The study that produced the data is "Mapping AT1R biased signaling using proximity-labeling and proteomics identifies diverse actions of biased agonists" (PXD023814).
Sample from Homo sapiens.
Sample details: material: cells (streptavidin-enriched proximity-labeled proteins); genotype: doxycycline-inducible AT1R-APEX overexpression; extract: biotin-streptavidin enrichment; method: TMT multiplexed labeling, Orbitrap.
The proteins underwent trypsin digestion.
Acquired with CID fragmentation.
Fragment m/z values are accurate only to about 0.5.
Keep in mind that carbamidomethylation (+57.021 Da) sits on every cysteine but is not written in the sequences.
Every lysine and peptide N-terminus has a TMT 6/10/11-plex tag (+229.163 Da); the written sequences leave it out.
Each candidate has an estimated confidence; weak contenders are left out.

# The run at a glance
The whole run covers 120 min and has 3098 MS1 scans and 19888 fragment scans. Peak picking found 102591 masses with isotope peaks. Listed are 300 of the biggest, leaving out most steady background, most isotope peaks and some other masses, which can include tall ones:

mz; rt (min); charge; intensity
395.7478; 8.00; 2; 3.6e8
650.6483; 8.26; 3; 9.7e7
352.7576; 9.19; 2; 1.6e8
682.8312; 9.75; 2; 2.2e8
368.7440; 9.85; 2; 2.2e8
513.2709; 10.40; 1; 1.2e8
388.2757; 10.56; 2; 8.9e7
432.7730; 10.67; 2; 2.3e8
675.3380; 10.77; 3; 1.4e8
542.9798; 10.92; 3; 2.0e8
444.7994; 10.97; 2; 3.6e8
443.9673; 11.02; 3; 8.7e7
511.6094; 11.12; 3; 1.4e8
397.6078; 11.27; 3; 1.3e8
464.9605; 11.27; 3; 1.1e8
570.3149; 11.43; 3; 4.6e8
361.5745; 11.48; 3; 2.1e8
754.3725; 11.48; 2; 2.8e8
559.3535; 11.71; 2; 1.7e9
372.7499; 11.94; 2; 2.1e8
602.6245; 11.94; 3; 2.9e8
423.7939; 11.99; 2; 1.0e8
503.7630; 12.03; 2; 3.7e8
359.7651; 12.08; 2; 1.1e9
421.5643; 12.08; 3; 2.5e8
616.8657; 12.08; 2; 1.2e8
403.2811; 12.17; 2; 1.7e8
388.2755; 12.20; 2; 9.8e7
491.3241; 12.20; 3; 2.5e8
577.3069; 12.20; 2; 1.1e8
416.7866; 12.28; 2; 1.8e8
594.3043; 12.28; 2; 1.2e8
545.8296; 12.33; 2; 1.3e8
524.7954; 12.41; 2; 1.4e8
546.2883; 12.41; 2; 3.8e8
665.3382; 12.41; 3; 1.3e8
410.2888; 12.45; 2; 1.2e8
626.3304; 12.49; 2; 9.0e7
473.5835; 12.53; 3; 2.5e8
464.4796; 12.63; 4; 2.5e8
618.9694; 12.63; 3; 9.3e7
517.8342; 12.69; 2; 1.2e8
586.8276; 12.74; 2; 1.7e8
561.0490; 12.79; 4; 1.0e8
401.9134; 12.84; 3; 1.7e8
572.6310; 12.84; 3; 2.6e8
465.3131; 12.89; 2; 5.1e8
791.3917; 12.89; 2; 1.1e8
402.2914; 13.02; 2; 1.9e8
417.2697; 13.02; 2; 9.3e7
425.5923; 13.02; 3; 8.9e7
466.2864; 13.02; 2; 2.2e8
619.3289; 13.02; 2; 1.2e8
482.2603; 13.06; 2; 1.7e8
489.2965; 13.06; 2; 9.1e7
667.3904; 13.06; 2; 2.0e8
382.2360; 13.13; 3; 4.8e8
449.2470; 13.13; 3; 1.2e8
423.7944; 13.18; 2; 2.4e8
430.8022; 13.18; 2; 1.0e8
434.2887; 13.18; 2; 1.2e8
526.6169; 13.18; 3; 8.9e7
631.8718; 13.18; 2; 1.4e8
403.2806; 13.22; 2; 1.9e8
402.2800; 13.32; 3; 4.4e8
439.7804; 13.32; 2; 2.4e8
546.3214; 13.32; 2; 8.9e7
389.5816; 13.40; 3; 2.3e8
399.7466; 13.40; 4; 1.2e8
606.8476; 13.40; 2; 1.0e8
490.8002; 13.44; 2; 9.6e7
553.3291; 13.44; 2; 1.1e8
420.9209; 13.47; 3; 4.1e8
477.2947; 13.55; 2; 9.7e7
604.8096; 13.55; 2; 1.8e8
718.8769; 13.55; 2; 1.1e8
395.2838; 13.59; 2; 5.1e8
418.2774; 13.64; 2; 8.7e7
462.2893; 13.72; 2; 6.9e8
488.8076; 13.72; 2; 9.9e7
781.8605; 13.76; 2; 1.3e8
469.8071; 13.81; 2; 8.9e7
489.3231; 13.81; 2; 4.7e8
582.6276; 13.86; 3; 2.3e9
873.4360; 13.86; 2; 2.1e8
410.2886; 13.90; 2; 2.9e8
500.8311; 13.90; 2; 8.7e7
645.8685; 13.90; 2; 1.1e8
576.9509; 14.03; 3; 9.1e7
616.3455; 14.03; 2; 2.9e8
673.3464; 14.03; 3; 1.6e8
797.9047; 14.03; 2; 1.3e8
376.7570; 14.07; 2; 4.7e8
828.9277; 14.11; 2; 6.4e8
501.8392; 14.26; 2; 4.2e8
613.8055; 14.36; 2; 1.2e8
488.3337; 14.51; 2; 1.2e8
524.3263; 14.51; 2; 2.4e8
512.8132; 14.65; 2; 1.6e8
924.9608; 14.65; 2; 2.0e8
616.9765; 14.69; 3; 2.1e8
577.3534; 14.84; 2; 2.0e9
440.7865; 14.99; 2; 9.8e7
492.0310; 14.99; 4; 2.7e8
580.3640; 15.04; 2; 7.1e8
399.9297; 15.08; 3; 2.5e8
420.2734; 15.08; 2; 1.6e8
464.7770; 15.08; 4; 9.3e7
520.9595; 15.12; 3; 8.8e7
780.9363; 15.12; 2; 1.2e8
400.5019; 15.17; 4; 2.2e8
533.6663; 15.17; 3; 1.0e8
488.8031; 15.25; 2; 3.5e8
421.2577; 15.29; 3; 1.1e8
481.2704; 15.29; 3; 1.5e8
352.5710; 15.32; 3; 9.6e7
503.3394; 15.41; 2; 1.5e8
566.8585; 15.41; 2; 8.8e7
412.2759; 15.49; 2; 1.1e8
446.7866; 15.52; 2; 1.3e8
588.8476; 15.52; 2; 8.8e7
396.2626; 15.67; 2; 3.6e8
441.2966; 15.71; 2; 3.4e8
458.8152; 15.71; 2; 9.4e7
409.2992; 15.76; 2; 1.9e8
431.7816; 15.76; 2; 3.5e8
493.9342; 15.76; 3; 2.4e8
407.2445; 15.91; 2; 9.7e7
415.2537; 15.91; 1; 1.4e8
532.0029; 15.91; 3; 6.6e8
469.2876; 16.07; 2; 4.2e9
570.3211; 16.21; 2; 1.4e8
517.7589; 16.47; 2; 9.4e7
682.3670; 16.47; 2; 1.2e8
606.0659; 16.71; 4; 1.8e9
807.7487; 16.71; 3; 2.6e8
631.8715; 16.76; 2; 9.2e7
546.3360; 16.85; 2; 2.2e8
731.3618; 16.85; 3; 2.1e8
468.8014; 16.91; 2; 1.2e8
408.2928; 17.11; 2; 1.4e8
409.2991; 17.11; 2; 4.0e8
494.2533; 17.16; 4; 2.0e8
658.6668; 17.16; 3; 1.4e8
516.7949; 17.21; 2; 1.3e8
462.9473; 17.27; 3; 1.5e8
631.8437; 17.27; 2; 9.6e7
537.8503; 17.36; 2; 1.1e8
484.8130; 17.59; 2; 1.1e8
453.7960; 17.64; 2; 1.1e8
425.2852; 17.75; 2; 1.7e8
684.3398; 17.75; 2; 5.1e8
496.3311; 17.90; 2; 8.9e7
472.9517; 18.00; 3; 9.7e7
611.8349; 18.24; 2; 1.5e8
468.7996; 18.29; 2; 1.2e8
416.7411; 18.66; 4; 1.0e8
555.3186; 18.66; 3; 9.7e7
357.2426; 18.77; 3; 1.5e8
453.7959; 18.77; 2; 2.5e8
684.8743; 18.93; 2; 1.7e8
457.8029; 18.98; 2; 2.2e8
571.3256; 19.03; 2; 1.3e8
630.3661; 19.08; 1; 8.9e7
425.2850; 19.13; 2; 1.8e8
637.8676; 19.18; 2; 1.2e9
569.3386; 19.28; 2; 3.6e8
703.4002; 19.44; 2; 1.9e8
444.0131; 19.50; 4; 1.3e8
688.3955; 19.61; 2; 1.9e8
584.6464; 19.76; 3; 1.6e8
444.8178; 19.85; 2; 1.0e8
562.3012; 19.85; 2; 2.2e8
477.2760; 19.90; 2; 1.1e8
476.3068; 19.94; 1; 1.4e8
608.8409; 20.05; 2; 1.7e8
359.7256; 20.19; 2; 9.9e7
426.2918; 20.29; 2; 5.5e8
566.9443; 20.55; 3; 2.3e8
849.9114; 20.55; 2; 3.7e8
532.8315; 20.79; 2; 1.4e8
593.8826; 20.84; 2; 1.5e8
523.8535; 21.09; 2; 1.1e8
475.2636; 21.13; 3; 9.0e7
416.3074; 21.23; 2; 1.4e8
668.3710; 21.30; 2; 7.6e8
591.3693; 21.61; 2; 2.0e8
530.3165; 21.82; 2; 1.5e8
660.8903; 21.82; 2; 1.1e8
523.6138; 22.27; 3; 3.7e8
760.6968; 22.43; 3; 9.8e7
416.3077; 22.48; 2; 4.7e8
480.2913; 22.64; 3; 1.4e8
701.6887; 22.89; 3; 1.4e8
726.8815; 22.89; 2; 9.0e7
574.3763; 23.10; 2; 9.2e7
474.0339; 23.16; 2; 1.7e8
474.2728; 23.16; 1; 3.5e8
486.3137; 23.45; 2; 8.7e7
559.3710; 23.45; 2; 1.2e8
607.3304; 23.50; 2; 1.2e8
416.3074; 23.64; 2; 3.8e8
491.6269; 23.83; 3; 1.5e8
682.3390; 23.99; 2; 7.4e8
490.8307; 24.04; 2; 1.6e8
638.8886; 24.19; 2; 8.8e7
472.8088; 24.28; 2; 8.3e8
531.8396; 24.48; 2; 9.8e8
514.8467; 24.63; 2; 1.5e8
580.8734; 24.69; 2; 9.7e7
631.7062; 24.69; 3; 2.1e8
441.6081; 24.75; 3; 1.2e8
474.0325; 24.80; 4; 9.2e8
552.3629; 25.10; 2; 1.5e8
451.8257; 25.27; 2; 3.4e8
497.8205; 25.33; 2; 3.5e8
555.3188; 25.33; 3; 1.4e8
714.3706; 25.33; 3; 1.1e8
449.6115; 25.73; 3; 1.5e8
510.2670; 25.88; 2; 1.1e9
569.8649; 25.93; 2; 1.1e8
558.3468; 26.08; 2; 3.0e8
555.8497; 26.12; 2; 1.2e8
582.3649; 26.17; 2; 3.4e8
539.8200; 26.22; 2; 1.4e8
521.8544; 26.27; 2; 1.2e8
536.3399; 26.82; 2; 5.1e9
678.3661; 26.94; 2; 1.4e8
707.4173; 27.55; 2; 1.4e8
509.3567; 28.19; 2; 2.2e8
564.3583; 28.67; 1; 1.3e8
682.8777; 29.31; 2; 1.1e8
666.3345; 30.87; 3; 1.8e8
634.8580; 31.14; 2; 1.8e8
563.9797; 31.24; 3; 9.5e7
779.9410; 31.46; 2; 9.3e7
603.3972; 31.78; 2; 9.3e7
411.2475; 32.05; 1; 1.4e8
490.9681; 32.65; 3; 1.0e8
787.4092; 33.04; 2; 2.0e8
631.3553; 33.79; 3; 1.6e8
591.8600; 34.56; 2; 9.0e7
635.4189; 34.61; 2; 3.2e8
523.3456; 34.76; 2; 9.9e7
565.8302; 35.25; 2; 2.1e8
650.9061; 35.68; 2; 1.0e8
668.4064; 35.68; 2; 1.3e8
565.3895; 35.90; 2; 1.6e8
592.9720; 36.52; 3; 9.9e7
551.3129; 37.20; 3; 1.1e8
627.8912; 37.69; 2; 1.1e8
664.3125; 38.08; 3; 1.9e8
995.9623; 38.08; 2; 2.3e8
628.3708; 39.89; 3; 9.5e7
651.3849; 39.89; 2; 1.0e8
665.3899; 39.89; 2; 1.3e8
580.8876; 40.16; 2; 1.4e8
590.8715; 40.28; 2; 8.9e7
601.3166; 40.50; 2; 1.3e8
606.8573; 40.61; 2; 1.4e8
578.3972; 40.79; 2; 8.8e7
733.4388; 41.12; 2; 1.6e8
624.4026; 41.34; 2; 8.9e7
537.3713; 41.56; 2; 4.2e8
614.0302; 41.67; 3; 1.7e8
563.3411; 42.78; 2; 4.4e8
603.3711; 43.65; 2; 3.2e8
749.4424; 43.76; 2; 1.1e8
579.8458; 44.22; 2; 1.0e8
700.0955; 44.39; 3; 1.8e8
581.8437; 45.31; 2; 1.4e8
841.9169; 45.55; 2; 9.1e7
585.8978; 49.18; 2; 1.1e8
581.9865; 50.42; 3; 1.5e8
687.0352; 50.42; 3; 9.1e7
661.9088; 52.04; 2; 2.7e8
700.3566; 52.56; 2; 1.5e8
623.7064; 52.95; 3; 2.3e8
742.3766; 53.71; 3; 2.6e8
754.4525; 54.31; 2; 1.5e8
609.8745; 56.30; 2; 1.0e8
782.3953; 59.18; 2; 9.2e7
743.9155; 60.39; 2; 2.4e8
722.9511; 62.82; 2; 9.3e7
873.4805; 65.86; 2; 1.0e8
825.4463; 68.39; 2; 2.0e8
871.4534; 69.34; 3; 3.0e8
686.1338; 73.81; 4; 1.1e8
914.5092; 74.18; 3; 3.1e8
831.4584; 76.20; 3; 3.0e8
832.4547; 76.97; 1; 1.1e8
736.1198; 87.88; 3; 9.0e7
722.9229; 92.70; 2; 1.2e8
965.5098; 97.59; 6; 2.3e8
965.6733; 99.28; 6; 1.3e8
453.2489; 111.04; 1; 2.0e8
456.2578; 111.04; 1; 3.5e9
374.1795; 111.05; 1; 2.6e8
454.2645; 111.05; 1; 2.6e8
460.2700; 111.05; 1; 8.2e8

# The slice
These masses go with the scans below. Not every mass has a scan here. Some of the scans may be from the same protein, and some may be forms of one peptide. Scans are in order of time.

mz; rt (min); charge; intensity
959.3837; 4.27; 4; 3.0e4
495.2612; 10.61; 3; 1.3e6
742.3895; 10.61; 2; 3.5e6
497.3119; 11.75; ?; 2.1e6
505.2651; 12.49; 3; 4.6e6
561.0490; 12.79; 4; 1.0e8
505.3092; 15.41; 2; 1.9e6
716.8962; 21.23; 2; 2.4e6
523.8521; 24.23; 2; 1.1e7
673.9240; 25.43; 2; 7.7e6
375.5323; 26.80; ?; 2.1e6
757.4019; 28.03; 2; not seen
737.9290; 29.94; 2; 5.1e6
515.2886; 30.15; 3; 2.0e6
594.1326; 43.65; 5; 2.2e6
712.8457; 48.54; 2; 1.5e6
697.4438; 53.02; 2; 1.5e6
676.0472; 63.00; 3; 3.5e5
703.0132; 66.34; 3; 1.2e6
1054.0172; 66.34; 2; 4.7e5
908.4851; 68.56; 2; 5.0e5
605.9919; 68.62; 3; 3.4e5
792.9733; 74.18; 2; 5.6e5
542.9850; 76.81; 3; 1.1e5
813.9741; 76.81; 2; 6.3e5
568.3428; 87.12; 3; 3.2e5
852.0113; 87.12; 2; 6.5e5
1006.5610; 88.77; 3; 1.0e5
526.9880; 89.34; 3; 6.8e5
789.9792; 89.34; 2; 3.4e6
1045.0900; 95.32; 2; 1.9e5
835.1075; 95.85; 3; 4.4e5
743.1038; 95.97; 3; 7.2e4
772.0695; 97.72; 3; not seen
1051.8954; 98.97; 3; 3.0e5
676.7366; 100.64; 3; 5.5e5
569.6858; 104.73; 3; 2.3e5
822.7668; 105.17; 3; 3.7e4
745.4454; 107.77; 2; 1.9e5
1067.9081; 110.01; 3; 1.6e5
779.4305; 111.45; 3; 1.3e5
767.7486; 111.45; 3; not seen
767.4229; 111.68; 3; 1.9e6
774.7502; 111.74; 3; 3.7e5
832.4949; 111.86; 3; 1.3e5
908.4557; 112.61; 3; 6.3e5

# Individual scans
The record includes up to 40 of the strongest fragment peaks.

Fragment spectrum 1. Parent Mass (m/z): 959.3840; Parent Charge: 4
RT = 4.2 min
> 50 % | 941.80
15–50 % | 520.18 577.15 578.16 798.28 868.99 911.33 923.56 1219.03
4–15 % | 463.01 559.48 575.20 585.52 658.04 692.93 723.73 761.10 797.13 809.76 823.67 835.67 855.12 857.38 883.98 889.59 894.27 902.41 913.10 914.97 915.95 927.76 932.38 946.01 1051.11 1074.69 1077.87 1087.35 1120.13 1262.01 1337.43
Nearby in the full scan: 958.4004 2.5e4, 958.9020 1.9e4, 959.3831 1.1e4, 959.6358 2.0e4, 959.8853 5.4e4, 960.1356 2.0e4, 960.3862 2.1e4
Fragment annotation: -
Match: unidentified

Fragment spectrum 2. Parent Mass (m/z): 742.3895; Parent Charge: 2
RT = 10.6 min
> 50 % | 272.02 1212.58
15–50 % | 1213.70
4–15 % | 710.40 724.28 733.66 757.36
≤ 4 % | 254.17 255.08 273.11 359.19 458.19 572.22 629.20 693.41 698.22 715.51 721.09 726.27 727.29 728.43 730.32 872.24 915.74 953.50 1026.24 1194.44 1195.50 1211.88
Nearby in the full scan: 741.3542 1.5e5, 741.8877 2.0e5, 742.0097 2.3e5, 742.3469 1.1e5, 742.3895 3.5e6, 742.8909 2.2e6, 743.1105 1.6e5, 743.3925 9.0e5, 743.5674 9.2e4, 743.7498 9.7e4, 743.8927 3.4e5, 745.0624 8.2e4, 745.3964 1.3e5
Fragment annotation:
- 272.02: y2 +PR
- 727.29: y7
- 458.19: b2 +EV
- 572.22: b3 +N
- 757.36: b5 +GQ
- 953.50: b7 +PV
- 1212.58: b10 +GSD
- 710.40: y7-NH3
- 1195.50: b10-NH3
- 728.43: y7 isotope
- 1213.70: b10 isotope
Match: EVNGQPVGSDPR
Confidence: 0.99
Source protein: MAGUK p55 subfamily member 2 (MPP2, Q14168)

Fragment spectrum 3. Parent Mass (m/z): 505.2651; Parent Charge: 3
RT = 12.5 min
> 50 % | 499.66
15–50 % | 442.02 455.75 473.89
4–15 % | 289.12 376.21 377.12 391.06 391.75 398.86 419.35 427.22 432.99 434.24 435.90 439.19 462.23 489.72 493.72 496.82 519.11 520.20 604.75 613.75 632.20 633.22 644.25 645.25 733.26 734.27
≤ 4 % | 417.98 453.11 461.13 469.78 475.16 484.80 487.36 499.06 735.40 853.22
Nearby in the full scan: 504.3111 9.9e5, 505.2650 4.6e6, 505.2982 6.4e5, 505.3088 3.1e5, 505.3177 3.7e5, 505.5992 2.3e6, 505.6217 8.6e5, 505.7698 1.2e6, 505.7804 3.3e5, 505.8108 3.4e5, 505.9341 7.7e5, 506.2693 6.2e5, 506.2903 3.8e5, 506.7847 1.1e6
Fragment annotation:
- 289.12: y2 +NR
- 417.98: y3 +E
- 519.11: y4 +T
- 632.20: y5 +L
- 733.26: y6 +T
- 644.25: b4
- 391.06: b5^2 +H
- 442.02: b6^2 +T
Match: DEVAHTLTENR
Confidence: 0.75
Source protein: RAC-alpha serine/threonine-protein kinase (AKT1, P31749), if the peptide is right

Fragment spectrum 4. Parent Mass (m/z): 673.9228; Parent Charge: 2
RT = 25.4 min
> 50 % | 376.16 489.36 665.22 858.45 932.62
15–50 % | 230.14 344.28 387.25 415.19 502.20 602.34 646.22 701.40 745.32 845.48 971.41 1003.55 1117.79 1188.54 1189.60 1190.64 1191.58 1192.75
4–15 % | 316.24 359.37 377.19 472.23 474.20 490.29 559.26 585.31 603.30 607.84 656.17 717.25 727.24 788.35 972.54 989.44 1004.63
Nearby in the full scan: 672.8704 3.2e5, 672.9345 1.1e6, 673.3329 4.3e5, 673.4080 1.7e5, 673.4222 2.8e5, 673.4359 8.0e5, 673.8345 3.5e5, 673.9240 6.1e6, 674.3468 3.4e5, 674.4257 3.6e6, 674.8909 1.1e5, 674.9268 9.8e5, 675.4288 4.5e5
Fragment annotation:
- 376.16: y1 +K
- 489.36: y2 +L
- 602.34: y3 +I
- 701.40: y4 +V
- 788.35: y5 +S
- 845.48: y6 +G
- 932.62: y7 +S
- 1003.55: y8 +A
- 344.28: b1 +N
- 415.19: b2 +A
- 502.20: b3 +S
- 559.26: b4 +G
- 646.22: b5 +S
- 745.32: b6 +V
- 858.45: b7 +I
- 971.41: b8 +L
- 472.23: y2-NH3
- 585.31: y3-NH3
- 727.24: b6-H2O
- 316.24: a1
- 387.25: a2
- 474.20: a3
- 665.22: precursor-H2O^2
- 377.19: y1 isotope
- 490.29: y2 isotope
- 603.30: y3 isotope
- 972.54: b8 isotope
- 1004.63: y8 isotope
Match: NASGSVILK
Confidence: 0.99
Source protein: MAGUK p55 subfamily member 2 (MPP2, Q14168)

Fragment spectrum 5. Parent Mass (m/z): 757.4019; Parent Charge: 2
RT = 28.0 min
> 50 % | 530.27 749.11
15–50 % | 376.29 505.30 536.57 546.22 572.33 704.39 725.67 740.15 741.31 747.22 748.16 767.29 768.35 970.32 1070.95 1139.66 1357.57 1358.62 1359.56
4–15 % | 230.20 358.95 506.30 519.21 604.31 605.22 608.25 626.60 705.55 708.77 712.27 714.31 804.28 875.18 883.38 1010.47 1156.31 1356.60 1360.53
Fragment annotation:
- 376.29: y1 +K
- 505.30: y2 +E
- 767.29: y4 +YV
- 519.21: b2 +EC
- 747.22: b4 +ID
- 604.31: y3 or a3
Match: ECIDYVEK
Confidence: 0.99
Source protein: RalA-binding protein 1 (RALBP1, Q15311)

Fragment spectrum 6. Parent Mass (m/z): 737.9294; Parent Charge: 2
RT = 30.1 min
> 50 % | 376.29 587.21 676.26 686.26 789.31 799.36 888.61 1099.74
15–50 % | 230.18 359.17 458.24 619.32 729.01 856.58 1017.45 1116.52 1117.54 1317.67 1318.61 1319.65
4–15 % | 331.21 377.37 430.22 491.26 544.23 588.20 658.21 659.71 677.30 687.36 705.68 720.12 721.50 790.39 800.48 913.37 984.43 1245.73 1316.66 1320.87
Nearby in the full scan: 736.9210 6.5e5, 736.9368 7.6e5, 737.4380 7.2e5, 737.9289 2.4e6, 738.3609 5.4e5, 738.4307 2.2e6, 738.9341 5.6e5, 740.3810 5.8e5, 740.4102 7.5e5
Fragment annotation:
- 376.29: y1 +K
- 491.26: y2 +D
- 619.32: y4 +GA
- 676.26: y5 +G
- 789.31: y6 +I
- 888.61: y7 +V
- 1017.45: y8 +E
- 1116.52: y9 +V
- 359.17: b1 +E
- 458.24: b2 +V
- 587.21: b3 +E
- 686.26: b4 +V
- 799.36: b5 +I
- 856.58: b6 +G
- 913.37: b7 +G
- 984.43: b8 +A
- 544.23: y3-H2O
- 331.21: a1
- 430.22: a2
- 658.21: a4 or y5-H2O
- 729.01: precursor-H2O^2
- 377.37: y1 isotope
- 588.20: b3 isotope
- 677.30: y5 isotope
- 687.36: b4 isotope
- 790.39: y6 isotope
- 800.48: b5 isotope
- 1117.54: y9 isotope
Match: EVEVIGGADK
Confidence: 0.99
Source protein: Thymidine kinase, cytosolic (TK1, P04183)

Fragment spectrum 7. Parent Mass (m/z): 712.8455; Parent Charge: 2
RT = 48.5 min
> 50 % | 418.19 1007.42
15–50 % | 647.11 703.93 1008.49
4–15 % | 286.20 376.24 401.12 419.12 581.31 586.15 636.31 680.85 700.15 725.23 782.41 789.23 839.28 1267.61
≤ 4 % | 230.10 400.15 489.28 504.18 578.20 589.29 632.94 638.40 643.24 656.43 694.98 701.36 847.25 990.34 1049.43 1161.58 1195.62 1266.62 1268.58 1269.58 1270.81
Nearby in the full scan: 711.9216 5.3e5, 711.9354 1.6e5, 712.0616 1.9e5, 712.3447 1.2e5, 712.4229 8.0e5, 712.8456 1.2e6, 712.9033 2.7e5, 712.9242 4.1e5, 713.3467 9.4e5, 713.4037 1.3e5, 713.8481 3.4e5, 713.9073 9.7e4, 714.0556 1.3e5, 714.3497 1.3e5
Fragment annotation:
- 418.19: y4
- 489.28: y5 +A
- 586.15: y6 +P
- 643.24: y7 +G
- 700.15: y8 +G
- 847.25: y9 +F
- 578.20: b3 +SFN
- 725.23: b4 +F
- 782.41: b5 +G
- 839.28: b6 +G
- 1007.42: b8 +PA
- 1161.58: b10 +PG
- 400.15: y4-H2O
- 401.12: y4-NH3
- 990.34: b8-NH3
- 703.93: precursor-H2O^2
- 419.12: y4 isotope
- 1008.49: b8 isotope
Match: SFNFGGPAPGMN
Confidence: 0.99
Source protein: Importin-7 (IPO7, O95373)

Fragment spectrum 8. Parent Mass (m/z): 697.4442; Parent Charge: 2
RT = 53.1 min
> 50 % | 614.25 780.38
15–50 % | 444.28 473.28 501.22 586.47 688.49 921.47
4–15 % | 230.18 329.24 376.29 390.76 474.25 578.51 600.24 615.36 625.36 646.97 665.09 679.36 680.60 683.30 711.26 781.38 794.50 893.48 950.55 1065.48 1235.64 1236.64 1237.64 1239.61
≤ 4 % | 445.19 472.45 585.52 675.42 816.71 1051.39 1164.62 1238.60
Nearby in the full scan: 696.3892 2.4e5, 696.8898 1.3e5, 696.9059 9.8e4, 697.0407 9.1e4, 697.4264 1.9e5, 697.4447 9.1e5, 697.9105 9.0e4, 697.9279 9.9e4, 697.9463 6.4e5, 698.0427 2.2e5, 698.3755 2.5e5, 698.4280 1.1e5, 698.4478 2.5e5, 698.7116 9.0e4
Fragment annotation:
- 376.29: y1 +K
- 586.47: y3 +LP
- 683.30: y4 +P
- 780.38: y5 +P
- 390.76: y5^2
- 950.55: y7 +GL
- 1065.48: y8 +D
- 329.24: b1 +V
- 444.28: b2 +D
- 501.22: b3 +G
- 614.25: b4 +L
- 711.26: b5 +P
- 921.47: b7 +PL
- 473.28: y2 or a3
- 688.49: precursor-H2O^2
- 445.19: b2 isotope
- 615.36: b4 isotope
- 781.38: y5 isotope
Match: VDGLPPLPK
Confidence: 0.99
Source protein: Protein FAM89A (FAM89A, Q96GI7)

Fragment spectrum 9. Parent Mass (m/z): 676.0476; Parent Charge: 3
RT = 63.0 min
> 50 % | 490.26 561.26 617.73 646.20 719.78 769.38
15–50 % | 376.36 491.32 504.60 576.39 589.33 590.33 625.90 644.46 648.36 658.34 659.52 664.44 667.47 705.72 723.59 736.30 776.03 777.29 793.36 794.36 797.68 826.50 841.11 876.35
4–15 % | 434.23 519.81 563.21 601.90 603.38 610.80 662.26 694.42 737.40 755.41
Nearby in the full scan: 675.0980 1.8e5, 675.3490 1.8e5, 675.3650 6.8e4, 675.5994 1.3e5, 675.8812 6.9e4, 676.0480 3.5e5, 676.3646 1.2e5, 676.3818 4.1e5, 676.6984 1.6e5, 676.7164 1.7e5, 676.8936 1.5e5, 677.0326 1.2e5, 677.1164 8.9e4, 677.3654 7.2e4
Fragment annotation:
- 376.36: y1 +K
- 490.26: y2 +N
- 589.33: y3 +V
- 736.30: y4 +F
- 793.36: y5 +G
- 504.60: b7^2
- 561.26: b8^2 +I
- 617.73: b9^2 +L
- 646.20: b10^2 +G
- 719.78: b11^2 +F
- 769.38: b12^2 +V
- 491.32: y2 isotope
- 590.33: y3 isotope
- 737.40: y4 isotope
Match: PHWNDGAILGFVNK
Confidence: 0.99
Source protein: Signal transducer and activator of transcription 5B (STAT5B, P51692) (or a close relative)

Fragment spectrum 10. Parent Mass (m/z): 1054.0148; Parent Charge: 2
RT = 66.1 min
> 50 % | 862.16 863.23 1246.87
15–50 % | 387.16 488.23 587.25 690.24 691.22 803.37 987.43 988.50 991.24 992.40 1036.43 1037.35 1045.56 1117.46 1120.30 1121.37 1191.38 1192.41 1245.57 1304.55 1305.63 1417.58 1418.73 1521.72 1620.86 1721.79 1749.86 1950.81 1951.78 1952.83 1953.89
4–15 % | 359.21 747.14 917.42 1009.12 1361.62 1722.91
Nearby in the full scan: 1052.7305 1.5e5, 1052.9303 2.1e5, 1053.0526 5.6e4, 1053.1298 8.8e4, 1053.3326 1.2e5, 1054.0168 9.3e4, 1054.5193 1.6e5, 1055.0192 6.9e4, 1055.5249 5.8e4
Fragment annotation:
- 387.16: y3 +LVR
- 690.24: y6 +GMD
- 803.37: y7 +L
- 987.43: y9 +AL
- 1245.57: y11 +EE
- 359.21: b1 +E
- 488.23: b2 +E
- 587.25: b3 +V
- 747.14: b4 +C
- 862.16: b5 +D
- 991.24: b6 +E
- 1120.30: b7 +E
- 1191.38: b8 +A
- 1304.55: b9 +L
- 1417.58: b10 +L
Match: EEVCDEEALLGMDLVR
Confidence: 0.99
Source protein: Secernin-3 (SCRN3, Q0VDG4)

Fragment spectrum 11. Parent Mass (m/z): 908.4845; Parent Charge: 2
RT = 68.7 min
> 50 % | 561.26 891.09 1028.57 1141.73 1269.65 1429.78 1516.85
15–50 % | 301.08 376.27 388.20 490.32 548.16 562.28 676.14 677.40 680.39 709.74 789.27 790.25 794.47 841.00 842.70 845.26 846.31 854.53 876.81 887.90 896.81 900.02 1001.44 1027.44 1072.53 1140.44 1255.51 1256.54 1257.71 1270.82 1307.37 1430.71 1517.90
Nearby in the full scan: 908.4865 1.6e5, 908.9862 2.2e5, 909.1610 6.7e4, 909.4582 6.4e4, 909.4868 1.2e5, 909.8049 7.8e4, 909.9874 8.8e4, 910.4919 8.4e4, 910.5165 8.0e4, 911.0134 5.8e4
Fragment annotation:
- 301.08: y3 +PAN
- 388.20: y4 +S
- 548.16: y5 +C
- 676.14: y6 +Q
- 789.27: y7 +L
- 1255.51: y11
- 490.32: b2 +LF
- 561.26: b3 +A
- 1027.44: b7
- 1140.44: b8 +L
Match: LFAPQQILQCSPAN
Confidence: 0.99
Source protein: Thymidine kinase, cytosolic (TK1, P04183)

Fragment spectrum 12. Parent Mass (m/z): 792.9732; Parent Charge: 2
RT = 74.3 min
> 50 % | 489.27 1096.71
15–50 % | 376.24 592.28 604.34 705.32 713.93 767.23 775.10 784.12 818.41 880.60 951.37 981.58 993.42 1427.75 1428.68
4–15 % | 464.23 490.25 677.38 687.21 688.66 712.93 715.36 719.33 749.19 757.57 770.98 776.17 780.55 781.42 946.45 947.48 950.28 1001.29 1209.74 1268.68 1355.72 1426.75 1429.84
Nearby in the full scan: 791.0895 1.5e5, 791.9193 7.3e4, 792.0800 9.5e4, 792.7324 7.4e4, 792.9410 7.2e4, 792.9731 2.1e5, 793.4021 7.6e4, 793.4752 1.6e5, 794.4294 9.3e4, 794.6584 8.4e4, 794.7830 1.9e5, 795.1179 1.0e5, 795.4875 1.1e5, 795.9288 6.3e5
Fragment annotation:
- 376.24: y1 +K
- 489.27: y2 +L
- 604.34: y3 +D
- 767.23: y4 +Y
- 880.60: y5 +L
- 993.42: y6 +L
- 1268.68: y8 +FQ
- 464.23: b2 +SF
- 592.28: b3 +Q
- 705.32: b4 +L
- 818.41: b5 +L
- 981.58: b6 +Y
- 1096.71: b7 +D
- 1209.74: b8 +L
- 749.19: y4-H2O
- 687.21: b4-H2O
- 677.38: a4
- 784.12: precursor-H2O^2
- 490.25: y2 isotope
Match: SFQLLYDLK
Confidence: 0.99
Source protein: C-1-tetrahydrofolate synthase, cytoplasmic (MTHFD1, P11586)

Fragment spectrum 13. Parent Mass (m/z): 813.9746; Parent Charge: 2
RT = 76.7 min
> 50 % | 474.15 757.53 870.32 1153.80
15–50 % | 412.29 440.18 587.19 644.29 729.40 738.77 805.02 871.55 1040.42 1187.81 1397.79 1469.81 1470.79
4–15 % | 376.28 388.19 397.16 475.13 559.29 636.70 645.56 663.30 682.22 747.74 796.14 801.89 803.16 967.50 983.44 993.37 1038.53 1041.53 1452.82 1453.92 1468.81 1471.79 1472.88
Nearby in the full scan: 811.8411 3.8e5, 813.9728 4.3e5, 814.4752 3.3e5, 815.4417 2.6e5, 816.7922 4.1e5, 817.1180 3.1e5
Fragment annotation:
- 474.15: y4
- 870.32: y8
- 983.44: y9 +I
- 1040.42: y10 +G
- 1187.81: y11 +F
- 440.18: b2 +PI
- 587.19: b3 +F
- 644.29: b4 +G
- 757.53: b5 +I
- 967.50: b7 +PL
- 1038.53: b8 +A
- 1153.80: b9 +D
- 1452.82: b12 +AVE
- 412.29: a2
- 559.29: a3
- 729.40: a5
- 805.02: precursor-H2O^2
- 475.13: y4 isotope
- 1041.53: y10 isotope
- 1453.92: b12 isotope
Match: PIFGIPLADAVER
Confidence: 0.99
Source protein: RalA-binding protein 1 (RALBP1, Q15311)

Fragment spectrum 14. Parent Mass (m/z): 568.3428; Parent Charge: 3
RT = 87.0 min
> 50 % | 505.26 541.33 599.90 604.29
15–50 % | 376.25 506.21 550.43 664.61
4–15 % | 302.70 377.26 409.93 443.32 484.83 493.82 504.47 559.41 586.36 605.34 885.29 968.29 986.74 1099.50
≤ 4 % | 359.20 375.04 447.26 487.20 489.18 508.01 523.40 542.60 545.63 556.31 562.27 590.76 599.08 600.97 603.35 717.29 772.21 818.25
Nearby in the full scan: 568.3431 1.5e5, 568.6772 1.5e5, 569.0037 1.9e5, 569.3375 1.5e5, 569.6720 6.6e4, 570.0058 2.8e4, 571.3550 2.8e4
Fragment annotation:
- 376.25: y1 +K
- 505.26: y2 +E
- 604.29: y3 +V
- 302.70: y3^2
- 717.29: y4 +L
- 409.93: y5^2 +T
- 559.41: y7^2 +WL
- 772.21: b4
- 885.29: b5 +L
- 443.32: b5^2
- 493.82: b6^2 +T
- 1099.50: b7 +L
- 550.43: b7^2
- 599.90: b8^2 +V
- 664.61: b9^2 +E
- 487.20: y2-H2O
- 484.83: b6-H2O^2
- 541.33: b7-H2O^2
- 377.26: y1 isotope
- 506.21: y2 isotope
- 605.34: y3 isotope
Match: INEWLTLVEK
Confidence: 0.99
Source protein: Cytoplasmic dynein 1 heavy chain 1 (DYNC1H1, Q14204)

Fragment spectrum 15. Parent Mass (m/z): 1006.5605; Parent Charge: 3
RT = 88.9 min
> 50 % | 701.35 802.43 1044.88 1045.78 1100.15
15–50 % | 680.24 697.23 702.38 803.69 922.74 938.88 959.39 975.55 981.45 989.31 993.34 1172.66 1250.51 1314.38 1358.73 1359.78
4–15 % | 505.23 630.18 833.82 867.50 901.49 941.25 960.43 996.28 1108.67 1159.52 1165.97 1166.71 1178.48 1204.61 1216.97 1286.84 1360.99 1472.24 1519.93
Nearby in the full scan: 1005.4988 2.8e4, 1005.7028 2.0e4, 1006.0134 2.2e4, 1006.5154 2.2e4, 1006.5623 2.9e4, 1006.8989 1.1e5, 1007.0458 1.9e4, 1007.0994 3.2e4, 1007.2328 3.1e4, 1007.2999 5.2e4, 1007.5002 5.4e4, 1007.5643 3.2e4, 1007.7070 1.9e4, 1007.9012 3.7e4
Fragment annotation:
- 701.35: y4
- 802.43: y5 +T
- 901.49: y6 +V
- 867.50: b7
- 1358.73: b12
- 680.24: b12^2
- 922.74: b16^2
- 1108.67: b20^2
- 1159.52: b21^2 +T
- 702.38: y4 isotope
Match: APGSLVISAYAVCPDITATVTPDLK
Confidence: 0.90
Source protein: Phosphoribosylformylglycinamidine synthase (PFAS, O15067)

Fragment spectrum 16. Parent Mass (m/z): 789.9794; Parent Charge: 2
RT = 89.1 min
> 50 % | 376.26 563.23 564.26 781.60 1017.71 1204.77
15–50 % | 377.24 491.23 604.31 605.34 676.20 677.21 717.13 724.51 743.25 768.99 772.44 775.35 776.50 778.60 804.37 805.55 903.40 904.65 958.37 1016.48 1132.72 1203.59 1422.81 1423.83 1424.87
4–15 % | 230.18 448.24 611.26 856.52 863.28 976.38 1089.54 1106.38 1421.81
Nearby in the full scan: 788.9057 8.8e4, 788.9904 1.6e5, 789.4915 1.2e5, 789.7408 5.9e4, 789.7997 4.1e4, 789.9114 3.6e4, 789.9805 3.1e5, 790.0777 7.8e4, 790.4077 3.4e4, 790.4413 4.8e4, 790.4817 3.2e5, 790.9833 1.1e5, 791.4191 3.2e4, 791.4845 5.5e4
Fragment annotation:
- 376.26: y1 +K
- 491.23: y2 +D
- 604.31: y3 +L
- 804.37: y5 +SI
- 903.40: y6 +V
- 1016.48: y7 +I
- 448.24: b2 +FA
- 563.23: b3 +D
- 676.20: b4 +I
- 775.35: b5 +V
- 1203.59: b9
- 605.34: y3 isotope
Match: FADIVSILDK
Confidence: 0.99
Source protein: Ephrin type-A receptor 2 (EPHA2, P29317)

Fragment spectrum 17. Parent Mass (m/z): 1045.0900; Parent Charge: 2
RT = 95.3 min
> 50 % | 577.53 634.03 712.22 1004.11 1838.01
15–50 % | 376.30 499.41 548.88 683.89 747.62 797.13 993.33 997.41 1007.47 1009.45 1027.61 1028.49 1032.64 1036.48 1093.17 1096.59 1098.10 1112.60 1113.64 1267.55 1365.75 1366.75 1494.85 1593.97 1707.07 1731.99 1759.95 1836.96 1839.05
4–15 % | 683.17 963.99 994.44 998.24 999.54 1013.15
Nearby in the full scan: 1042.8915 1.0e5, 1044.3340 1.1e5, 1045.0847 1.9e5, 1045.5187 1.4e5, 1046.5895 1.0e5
Fragment annotation:
- 993.33: y10
- 997.41: b7
- 1096.59: b8 +V
- 1365.75: b11 +GIV
- 1836.96: b16
Match: TPQIEQAVGIVGAVIMPH
Confidence: 0.60
Source protein: Natural resistance-associated macrophage protein 2 (SLC11A2, P49281), if the peptide is right

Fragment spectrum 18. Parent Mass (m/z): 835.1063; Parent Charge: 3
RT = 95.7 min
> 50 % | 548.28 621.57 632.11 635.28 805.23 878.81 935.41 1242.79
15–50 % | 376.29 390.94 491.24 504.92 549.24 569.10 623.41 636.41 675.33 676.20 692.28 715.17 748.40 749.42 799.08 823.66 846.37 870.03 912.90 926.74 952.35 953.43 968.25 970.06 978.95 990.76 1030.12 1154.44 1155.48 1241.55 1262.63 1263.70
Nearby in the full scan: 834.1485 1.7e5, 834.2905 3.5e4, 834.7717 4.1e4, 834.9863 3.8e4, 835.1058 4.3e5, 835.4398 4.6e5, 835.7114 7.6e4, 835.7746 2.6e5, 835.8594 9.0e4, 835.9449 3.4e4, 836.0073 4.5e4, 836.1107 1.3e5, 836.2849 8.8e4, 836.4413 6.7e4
Fragment annotation:
- 376.29: y1 +K
- 491.24: y2 +D
- 548.28: y3 +G
- 635.28: y4 +S
- 748.40: y5 +L
- 952.35: y7 +GF
- 1262.63: y10 +PVN
- 632.11: y10^2
- 675.33: y11^2 +S
- 692.28: b4
- 1154.44: b8
- 1241.55: b9 +S
- 621.57: b9^2
- 805.23: b13^2
- 878.81: b14^2 +F
- 978.95: b16^2 +LS
- 935.41: b15^2 or y7-NH3
- 549.24: y3 isotope
- 636.41: y4 isotope
- 749.42: y5 isotope
- 953.43: y7 isotope
Match: YDAIFDSLSPVNGFLSGDK
Confidence: 0.99
Source protein: Epidermal growth factor receptor substrate 15 (EPS15, P42566)

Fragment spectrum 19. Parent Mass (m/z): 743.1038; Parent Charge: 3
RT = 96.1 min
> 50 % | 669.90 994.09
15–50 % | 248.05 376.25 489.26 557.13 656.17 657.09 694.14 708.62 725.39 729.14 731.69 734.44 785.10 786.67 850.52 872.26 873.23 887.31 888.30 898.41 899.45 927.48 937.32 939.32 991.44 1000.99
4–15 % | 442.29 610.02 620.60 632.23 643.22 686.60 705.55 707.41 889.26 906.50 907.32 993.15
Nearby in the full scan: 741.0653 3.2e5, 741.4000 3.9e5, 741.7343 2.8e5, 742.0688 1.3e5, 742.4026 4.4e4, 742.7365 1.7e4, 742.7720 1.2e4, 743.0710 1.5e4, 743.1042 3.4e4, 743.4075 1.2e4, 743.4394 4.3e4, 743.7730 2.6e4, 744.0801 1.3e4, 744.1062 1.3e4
Fragment annotation: -
Match: none found

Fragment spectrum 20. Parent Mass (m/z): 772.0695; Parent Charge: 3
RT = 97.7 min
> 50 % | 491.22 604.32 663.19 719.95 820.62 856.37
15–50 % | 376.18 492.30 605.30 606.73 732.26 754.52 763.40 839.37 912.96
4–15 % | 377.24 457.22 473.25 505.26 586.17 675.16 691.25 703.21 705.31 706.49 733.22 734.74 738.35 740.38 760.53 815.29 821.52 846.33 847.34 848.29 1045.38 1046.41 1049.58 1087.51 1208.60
Fragment annotation:
- 376.18: y1 +K
- 491.22: y2 +D
- 604.32: y3 +L
- 675.16: y4 +A
- 732.26: y5 +G
- 846.33: y6 +N
- 815.29: b5
- 1045.38: b7 +TE
- 1208.60: b8 +Y
- 734.74: b10^2 +ME
- 820.62: b12^2 +NG
- 856.37: b13^2 +A
- 473.25: y2-H2O
- 586.17: y3-H2O
- 377.24: y1 isotope
- 492.30: y2 isotope
- 605.30: y3 isotope
- 733.22: y5 isotope
- 847.34: y6 isotope
Match: PMMIITEYMENGALDK
Confidence: 0.99
Source protein: Ephrin type-A receptor 2 (EPHA2, P29317)

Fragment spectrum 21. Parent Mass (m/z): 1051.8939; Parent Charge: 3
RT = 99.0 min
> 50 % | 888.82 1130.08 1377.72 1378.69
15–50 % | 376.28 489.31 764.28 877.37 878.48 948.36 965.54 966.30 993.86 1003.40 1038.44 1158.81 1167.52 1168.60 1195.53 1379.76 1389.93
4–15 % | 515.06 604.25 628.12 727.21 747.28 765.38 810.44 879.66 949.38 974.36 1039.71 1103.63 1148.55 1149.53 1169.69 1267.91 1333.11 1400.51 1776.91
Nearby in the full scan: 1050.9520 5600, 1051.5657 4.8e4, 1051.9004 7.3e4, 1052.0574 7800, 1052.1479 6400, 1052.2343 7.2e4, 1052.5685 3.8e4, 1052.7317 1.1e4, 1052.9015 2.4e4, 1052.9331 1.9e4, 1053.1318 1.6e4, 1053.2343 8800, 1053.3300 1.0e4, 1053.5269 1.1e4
Fragment annotation:
- 376.28: y1 +K
- 489.31: y2 +I
- 604.25: y3 +D
- 764.28: y4 +C
- 877.37: y5 +L
- 948.36: y6 +A
- 1148.55: y8 +VT
- 1776.91: y13
- 888.82: y13^2
- 993.86: y15^2 +PI
- 1267.91: y19^2
- 1038.44: b6
- 1167.52: b7 +E
- 1377.72: b9 +PI
- 1003.40: b14^2
- 1103.63: b16^2 +VT
- 1333.11: b20^2
- 1389.93: b21^2 +I
- 1130.08: b17-H2O^2
- 747.28: b4 or y4-NH3
- 765.38: y4 isotope
- 878.48: y5 isotope
- 949.38: y6 isotope
- 1168.60: b7 isotope
- 1378.69: b9 isotope
Match: YLLQYQEPIPCEQ[+0.9840]LVTALCDIK
Confidence: 0.85
Source protein: Proteasome subunit alpha type-4 (PSMA4, P25789)

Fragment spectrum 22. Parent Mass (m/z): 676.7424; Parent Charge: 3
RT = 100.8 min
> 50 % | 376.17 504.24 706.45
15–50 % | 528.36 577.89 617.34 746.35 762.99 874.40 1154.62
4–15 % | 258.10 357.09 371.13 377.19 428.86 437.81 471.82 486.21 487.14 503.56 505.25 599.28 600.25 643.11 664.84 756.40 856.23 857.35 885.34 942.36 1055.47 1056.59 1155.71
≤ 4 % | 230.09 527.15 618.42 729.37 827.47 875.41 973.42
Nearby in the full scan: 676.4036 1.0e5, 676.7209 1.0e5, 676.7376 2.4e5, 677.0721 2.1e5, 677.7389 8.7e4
Fragment annotation:
- 376.17: y1 +K
- 504.24: y2 +Q
- 617.34: y3 +L
- 746.35: y4 +E
- 874.40: y5 +Q
- 437.81: y5^2
- 973.42: y6 +V
- 756.40: b5
- 885.34: b6 +E
- 942.36: b7 +G
- 471.82: b7^2
- 1055.47: b8 +L
- 528.36: b8^2
- 1154.62: b9 +V
- 577.89: b9^2
- 706.45: b11^2 +QE
- 762.99: b12^2 +L
- 486.21: y2-H2O
- 599.28: y3-H2O
- 600.25: y3-NH3
- 729.37: y4-NH3
- 487.14: y2-NH3 or y6^2
- 377.19: y1 isotope
- 505.25: y2 isotope
- 618.42: y3 isotope
- 875.41: y5 isotope
- 1056.59: b8 isotope
- 1155.71: b9 isotope
Match: ATQLLEGLVQELQK
Confidence: 0.99
Source protein: Signal transducer and activator of transcription 5B (STAT5B, P51692) (or a close relative)

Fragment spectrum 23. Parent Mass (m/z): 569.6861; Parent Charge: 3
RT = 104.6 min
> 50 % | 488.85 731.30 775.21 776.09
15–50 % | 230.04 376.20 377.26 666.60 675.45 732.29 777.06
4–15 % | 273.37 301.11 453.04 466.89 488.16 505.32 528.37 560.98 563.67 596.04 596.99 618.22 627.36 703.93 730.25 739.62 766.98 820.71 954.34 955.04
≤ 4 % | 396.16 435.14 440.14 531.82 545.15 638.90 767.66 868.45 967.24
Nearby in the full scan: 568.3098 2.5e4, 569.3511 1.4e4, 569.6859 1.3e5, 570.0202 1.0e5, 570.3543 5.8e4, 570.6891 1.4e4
Fragment annotation:
- 376.20: y1 +K
- 505.32: y2 +E
- 618.22: y3 +L
- 731.30: y4 +L
- 868.45: y5 +D[+21.9819]
- 703.93: y10^2
- 301.11: b1 +A
- 528.37: b3 +LN
- 627.36: b4 +V
- 488.85: b7^2 +IVD[+21.9819]
- 666.60: b10^2 +LLE
- 488.16: y2-NH3
- 531.82: y7-H2O^2
- 396.16: b2-H2O
- 563.67: precursor-H2O^3
- 732.29: y4 isotope
Match: ALNVIVDLLEK and a sodium ion in place of a proton (+21.982 Da), position not fixed by the fragments
Confidence: 0.90
Source protein: Secernin-3 (SCRN3, Q0VDG4)

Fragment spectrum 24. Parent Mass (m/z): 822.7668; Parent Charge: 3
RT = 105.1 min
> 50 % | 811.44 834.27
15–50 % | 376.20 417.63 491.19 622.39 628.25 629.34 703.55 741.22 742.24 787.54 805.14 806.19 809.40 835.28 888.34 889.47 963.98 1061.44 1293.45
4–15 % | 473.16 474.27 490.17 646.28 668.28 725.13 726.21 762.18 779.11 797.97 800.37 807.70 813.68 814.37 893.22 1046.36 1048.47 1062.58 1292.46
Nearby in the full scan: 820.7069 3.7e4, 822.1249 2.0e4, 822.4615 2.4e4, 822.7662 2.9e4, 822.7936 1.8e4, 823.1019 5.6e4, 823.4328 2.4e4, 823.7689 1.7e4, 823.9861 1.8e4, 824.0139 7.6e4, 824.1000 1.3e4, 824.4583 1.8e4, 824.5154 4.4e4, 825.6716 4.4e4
Fragment annotation:
- 376.20: y1 +K
- 491.19: y2 +D
- 834.27: y5 +PDM
- 417.63: y5^2
- 1061.44: y7 +NL
- 628.25: b3 +WLV
- 888.34: b5 +LF
- 1048.47: b6 +C
- 1292.46: b8 +DE
- 703.55: b9^2 +I
- 1046.36: b15^2
- 473.16: y2-H2O
- 835.28: y5 isotope
- 1062.58: y7 isotope
Match: WLVLFCDEINLPDMDK
Confidence: 0.99
Source protein: Cytoplasmic dynein 1 heavy chain 1 (DYNC1H1, Q14204)

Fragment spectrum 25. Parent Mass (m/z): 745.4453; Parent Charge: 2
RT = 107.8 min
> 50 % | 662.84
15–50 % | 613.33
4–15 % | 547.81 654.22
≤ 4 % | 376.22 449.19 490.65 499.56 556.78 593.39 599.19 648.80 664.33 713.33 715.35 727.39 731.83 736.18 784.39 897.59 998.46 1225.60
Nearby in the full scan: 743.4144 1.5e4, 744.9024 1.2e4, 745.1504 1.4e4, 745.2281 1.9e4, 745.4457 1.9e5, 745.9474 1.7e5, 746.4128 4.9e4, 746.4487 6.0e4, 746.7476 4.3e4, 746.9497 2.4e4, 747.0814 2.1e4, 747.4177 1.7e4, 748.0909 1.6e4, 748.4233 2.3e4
Fragment annotation:
- 593.39: y5
- 784.39: b6
- 897.59: b7 +L
- 736.18: precursor-H2O^2
Match: LAVAEALTNLVF
Confidence: 0.90
Source protein: Phosphoribosylformylglycinamidine synthase (PFAS, O15067)

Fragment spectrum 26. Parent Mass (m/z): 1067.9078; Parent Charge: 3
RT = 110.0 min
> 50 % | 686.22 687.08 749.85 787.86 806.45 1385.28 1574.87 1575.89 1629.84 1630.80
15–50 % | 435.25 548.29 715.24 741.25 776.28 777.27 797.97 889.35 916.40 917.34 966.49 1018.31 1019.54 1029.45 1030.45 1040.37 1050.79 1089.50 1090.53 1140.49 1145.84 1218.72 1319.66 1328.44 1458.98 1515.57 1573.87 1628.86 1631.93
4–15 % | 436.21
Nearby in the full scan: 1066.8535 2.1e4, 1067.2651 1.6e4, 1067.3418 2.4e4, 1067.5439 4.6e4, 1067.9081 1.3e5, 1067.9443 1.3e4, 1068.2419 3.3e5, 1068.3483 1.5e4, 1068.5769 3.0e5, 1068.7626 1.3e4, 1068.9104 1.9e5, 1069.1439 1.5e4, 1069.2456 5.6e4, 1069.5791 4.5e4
Fragment annotation:
- 435.25: y3 +FLR
- 548.29: y4 +I
- 776.28: y6 +DL
- 889.35: y7 +L
- 1018.31: y8 +E
- 1089.50: y9 +A
- 1573.87: y15
- 787.86: y15^2
- 916.40: b6
- 1515.57: b12
- 1628.86: b13 +L
- 1029.45: b7 or y20^2
- 436.21: y3 isotope
- 917.34: b6 isotope
Match: EAMQQVLDNLGSLPSATGAAELDLIFLR
Confidence: 0.90
Source protein: a variant or close relative of MAGUK p55 subfamily member 2 (MPP2, Q14168)

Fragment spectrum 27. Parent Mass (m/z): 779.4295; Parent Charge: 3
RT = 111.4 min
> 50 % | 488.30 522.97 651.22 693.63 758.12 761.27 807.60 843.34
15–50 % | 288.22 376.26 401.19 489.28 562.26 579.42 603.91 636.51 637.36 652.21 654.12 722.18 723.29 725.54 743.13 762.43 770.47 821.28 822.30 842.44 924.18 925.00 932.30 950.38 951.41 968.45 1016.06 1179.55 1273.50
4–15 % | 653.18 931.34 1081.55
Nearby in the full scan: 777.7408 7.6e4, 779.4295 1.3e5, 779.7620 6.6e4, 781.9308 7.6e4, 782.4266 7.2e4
Fragment annotation:
- 288.22: y2 +LR
- 401.19: y3 +L
- 488.30: y4 +S
- 651.22: y5 +Y
- 722.18: y6 +A
- 821.28: y7 +V
- 950.38: y8 +E
- 932.30: b6
- 1273.50: b9 +LLD
- 693.63: b10^2 +I
- 758.12: b11^2 +E
- 807.60: b12^2 +V
- 843.34: b13^2 +A
- 925.00: b14^2 +Y
- 968.45: b15^2 +S
- 1081.55: b17^2 +LL
- 1016.06: b16-H2O^2
- 637.36: b9^2 or y11-H2O^2
- 931.34: y16-NH3^2 or y16-H2O^2
- 489.28: y4 isotope
- 951.41: y8 isotope
Match: VEMLDN[+0.9840]LLDIEVAYSLLR
Confidence: 0.40
Source protein: Poly [ADP-ribose] polymerase 1 (PARP1, P09874), if the peptide is right

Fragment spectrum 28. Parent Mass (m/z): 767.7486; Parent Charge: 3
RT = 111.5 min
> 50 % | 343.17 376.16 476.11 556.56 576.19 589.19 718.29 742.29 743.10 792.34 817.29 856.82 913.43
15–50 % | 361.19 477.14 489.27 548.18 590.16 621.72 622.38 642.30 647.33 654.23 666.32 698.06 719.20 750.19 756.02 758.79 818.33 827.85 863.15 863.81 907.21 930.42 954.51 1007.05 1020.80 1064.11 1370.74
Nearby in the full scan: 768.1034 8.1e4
Fragment annotation:
- 361.19: y3 +VSR
- 476.11: y4 +D
- 589.19: y5 +L
- 718.29: y6 +E
- 817.29: y7 +V
- 930.42: y8 +L
- 343.17: b1 +L
- 666.32: b4 +PPE
- 622.38: b9^2
- 743.10: b11^2 +QL
- 792.34: b12^2 +V
- 856.82: b13^2 +E
- 913.43: b14^2 +L
- 1020.80: b16^2 +DV
- 1064.11: b17^2 +S
- 477.14: y4 isotope
- 590.16: y5 isotope
Match: LPPEIAN[+0.9840]FMQLVELDVSR
Confidence: 0.65
Other possibilities: LPPEIANFMQ[+0.9840]LVELDVSR, 0.15
Source protein: Leucine-rich repeat-containing protein 1 (LRRC1, Q9BTT6), if the peptide is right

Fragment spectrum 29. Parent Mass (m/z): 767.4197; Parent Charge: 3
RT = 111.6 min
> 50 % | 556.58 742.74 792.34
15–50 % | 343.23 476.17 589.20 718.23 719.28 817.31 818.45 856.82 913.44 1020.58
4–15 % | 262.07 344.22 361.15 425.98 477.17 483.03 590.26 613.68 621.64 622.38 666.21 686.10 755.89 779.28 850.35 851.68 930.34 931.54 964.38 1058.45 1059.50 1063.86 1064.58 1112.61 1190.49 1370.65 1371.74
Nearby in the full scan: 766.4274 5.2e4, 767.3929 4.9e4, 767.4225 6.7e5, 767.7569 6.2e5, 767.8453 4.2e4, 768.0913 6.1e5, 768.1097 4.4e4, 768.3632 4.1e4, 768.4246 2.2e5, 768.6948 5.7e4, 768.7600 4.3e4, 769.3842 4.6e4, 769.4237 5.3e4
Fragment annotation:
- 262.07: y2 +SR
- 361.15: y3 +V
- 476.17: y4 +D
- 589.20: y5 +L
- 718.23: y6 +E
- 817.31: y7 +V
- 930.34: y8 +L
- 1058.45: y9 +Q
- 343.23: b1 +L
- 666.21: b4 +PPE
- 779.28: b5 +I
- 850.35: b6 +A
- 964.38: b7 +N
- 621.64: b9^2 +FM
- 1370.65: b10 +Q
- 686.10: b10^2
- 742.74: b11^2 +L
- 792.34: b12^2 +V
- 856.82: b13^2 +E
- 1063.86: b17^2
- 913.44: b14^2 or y8-NH3
- 477.17: y4 isotope
- 590.26: y5 isotope
- 719.28: y6 isotope
- 818.45: y7 isotope
- 1371.74: b10 isotope
Match: LPPEIANFMQLVELDVSR
Confidence: 0.99
Source protein: Leucine-rich repeat-containing protein 1 (LRRC1, Q9BTT6)

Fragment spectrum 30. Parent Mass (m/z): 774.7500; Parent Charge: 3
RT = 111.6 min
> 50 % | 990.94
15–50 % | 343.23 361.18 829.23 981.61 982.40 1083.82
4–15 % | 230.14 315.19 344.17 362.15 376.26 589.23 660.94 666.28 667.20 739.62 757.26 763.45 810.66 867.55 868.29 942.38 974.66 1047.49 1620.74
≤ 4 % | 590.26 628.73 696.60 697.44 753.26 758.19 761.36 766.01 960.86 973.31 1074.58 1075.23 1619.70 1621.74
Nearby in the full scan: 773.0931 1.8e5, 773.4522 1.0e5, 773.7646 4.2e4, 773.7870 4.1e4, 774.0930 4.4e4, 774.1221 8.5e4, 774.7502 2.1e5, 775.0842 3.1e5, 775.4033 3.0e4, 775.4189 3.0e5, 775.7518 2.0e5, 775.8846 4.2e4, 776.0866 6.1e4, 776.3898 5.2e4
Fragment annotation: -
Match: no reliable match

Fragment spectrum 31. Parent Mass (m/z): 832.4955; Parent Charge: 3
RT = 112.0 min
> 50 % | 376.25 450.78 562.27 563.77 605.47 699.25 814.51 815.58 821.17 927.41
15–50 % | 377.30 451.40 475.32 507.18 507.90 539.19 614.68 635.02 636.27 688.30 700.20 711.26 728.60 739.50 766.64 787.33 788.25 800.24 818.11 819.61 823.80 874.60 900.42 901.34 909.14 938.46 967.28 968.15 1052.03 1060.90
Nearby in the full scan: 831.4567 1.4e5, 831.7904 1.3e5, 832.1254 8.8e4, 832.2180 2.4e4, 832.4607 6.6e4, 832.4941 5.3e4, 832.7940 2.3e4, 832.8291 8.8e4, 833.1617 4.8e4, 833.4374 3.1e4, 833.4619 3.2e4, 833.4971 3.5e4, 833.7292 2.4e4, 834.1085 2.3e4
Fragment annotation:
- 376.25: y1 +K
- 475.32: y2 +V
- 562.27: y3 +S
- 699.25: y4 +H
- 814.51: y5 +D
- 927.41: y6 +I
- 635.02: y9^2 +DLI
- 688.30: b4
- 787.33: b5 +V
- 900.42: b6 +I
- 728.60: b11^2
- 967.28: b15^2
- 605.47: b9-H2O^2
- 377.30: y1 isotope
- 700.20: y4 isotope
Match: CNIAVILLTDLIIDHSVK
Confidence: 0.99
Source protein: Protein furry homolog-like (FRYL, O94915)

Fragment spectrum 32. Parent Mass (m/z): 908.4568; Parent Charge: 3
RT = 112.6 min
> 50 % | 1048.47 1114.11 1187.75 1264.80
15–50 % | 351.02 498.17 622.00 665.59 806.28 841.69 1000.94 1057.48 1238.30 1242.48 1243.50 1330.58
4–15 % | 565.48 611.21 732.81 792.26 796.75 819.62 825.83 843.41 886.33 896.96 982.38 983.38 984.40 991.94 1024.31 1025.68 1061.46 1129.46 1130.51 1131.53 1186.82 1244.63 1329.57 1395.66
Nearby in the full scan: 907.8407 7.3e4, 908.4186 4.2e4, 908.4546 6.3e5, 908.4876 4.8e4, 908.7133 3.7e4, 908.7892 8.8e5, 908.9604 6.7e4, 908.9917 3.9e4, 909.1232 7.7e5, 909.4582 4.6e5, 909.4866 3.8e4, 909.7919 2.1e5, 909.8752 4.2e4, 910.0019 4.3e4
Fragment annotation:
- 351.02: y3 +TAC
- 498.17: y4 +F
- 611.21: y5 +L
- 1024.31: y9
- 982.38: b6
- 1129.46: b7 +F
- 1242.48: b8 +I
- 1329.57: b9 +S
- 886.33: b14^2
- 1000.94: b16^2 +QT
- 1057.48: b17^2 +L
- 1048.47: b17-H2O^2
- 806.28: b12-H2O^2 or b12-NH3^2
- 991.94: b16-H2O^2 or b16-NH3^2
- 983.38: b6 isotope
- 1130.51: b7 isotope
Match: FDVFEDFISPTTAAQTLLFTAC
Confidence: 0.90
Source protein: Importin-7 (IPO7, O95373)

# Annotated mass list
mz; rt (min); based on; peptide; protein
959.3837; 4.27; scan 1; unknown; -
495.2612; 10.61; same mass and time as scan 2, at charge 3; EVNGQPVGSDPR; MPP2
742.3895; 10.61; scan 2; EVNGQPVGSDPR; MPP2
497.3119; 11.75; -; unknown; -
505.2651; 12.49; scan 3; DEVAHTLTENR (uncertain); AKT1, if the peptide is right
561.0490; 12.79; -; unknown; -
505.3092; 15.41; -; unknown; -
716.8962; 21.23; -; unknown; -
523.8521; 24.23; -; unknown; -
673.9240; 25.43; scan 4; NASGSVILK; MPP2
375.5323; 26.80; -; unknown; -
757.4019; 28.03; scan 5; ECIDYVEK; RALBP1
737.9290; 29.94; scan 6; EVEVIGGADK; TK1
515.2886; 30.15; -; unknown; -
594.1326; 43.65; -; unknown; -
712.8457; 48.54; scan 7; SFNFGGPAPGMN; IPO7
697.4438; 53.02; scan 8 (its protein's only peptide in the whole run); VDGLPPLPK; FAM89A (rests on one peptide)
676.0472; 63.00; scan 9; PHWNDGAILGFVNK; STAT5B (or a close relative)
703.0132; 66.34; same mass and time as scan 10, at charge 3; EEVCDEEALLGMDLVR; SCRN3
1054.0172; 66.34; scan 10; EEVCDEEALLGMDLVR; SCRN3
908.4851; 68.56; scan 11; LFAPQQILQCSPAN; TK1
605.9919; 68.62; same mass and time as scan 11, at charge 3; LFAPQQILQCSPAN; TK1
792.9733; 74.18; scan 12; SFQLLYDLK; MTHFD1
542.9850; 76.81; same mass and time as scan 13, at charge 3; PIFGIPLADAVER; RALBP1
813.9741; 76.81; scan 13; PIFGIPLADAVER; RALBP1
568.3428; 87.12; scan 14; INEWLTLVEK; DYNC1H1
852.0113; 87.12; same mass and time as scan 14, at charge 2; INEWLTLVEK; DYNC1H1
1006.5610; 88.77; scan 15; APGSLVISAYAVCPDITATVTPDLK; PFAS
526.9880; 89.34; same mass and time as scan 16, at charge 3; FADIVSILDK; EPHA2
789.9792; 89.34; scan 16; FADIVSILDK; EPHA2
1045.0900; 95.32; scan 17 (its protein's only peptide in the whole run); TPQIEQAVGIVGAVIMPH (uncertain); SLC11A2, if the peptide is right (rests on one peptide)
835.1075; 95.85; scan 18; YDAIFDSLSPVNGFLSGDK; EPS15
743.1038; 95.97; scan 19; unknown; -
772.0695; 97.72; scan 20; PMMIITEYMENGALDK; EPHA2
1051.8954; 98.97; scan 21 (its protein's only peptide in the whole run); YLLQYQEPIPCEQ[+0.9840]LVTALCDIK; PSMA4 (rests on one peptide)
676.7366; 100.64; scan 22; ATQLLEGLVQELQK; STAT5B (or a close relative)
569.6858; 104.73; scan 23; ALNVIVDLLEK with a sodium ion in place of a proton (+21.982 Da) (unlocalised); SCRN3
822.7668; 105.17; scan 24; WLVLFCDEINLPDMDK; DYNC1H1
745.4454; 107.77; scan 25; LAVAEALTNLVF; PFAS
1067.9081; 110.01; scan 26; EAMQQVLDNLGSLPSATGAAELDLIFLR; a variant or close relative of MPP2
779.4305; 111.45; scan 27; VEMLDN[+0.9840]LLDIEVAYSLLR (only a guess); PARP1, if the peptide is right
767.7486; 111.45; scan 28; LPPEIAN[+0.9840]FMQLVELDVSR (uncertain); LRRC1, if the peptide is right
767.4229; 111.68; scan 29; LPPEIANFMQLVELDVSR; LRRC1
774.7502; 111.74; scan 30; unknown; -
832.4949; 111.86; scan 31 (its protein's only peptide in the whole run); CNIAVILLTDLIIDHSVK; FRYL (rests on one peptide)
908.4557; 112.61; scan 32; FDVFEDFISPTTAAQTLLFTAC; IPO7

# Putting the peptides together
- Scans 2, 4 and 26: 3 peptides of MAGUK p55 subfamily member 2 (MPP2, Q14168) or of its close relatives.
- Scans 5 and 13: 2 peptides of RalA-binding protein 1 (RALBP1, Q15311). These scans cover residues 188-200 and 215-222 of its 655 residues.
- Scans 6 and 11: 2 peptides of Thymidine kinase, cytosolic (TK1, P04183). These scans cover residues 171-180 and 221-234 of its 234 residues.
- Scans 7 and 32: 2 peptides of Importin-7 (IPO7, O95373). These scans cover residues 380-401 and 1027-1038 of its 1038 residues.
- Scans 9 and 22: 2 peptides of Signal transducer and activator of transcription 5B (STAT5B, P51692). These scans cover residues 57-70 and 587-600 of its 787 residues. Each could also come from a close relative.
- Scans 10 and 23: 2 peptides of Secernin-3 (SCRN3, Q0VDG4). These scans cover residues 99-114 and 126-136 of its 424 residues.
- Scans 14 and 24: 2 peptides of Cytoplasmic dynein 1 heavy chain 1 (DYNC1H1, Q14204). These scans cover residues 1698-1707 and 2658-2673 of its 4646 residues.
- Scans 15 and 25: 2 peptides of Phosphoribosylformylglycinamidine synthase (PFAS, O15067). These scans cover residues 742-753 and 819-843 of its 1338 residues.
- Scans 16 and 20: 2 peptides of Ephrin type-A receptor 2 (EPHA2, P29317). These scans cover residues 687-702 and 864-873 of its 976 residues.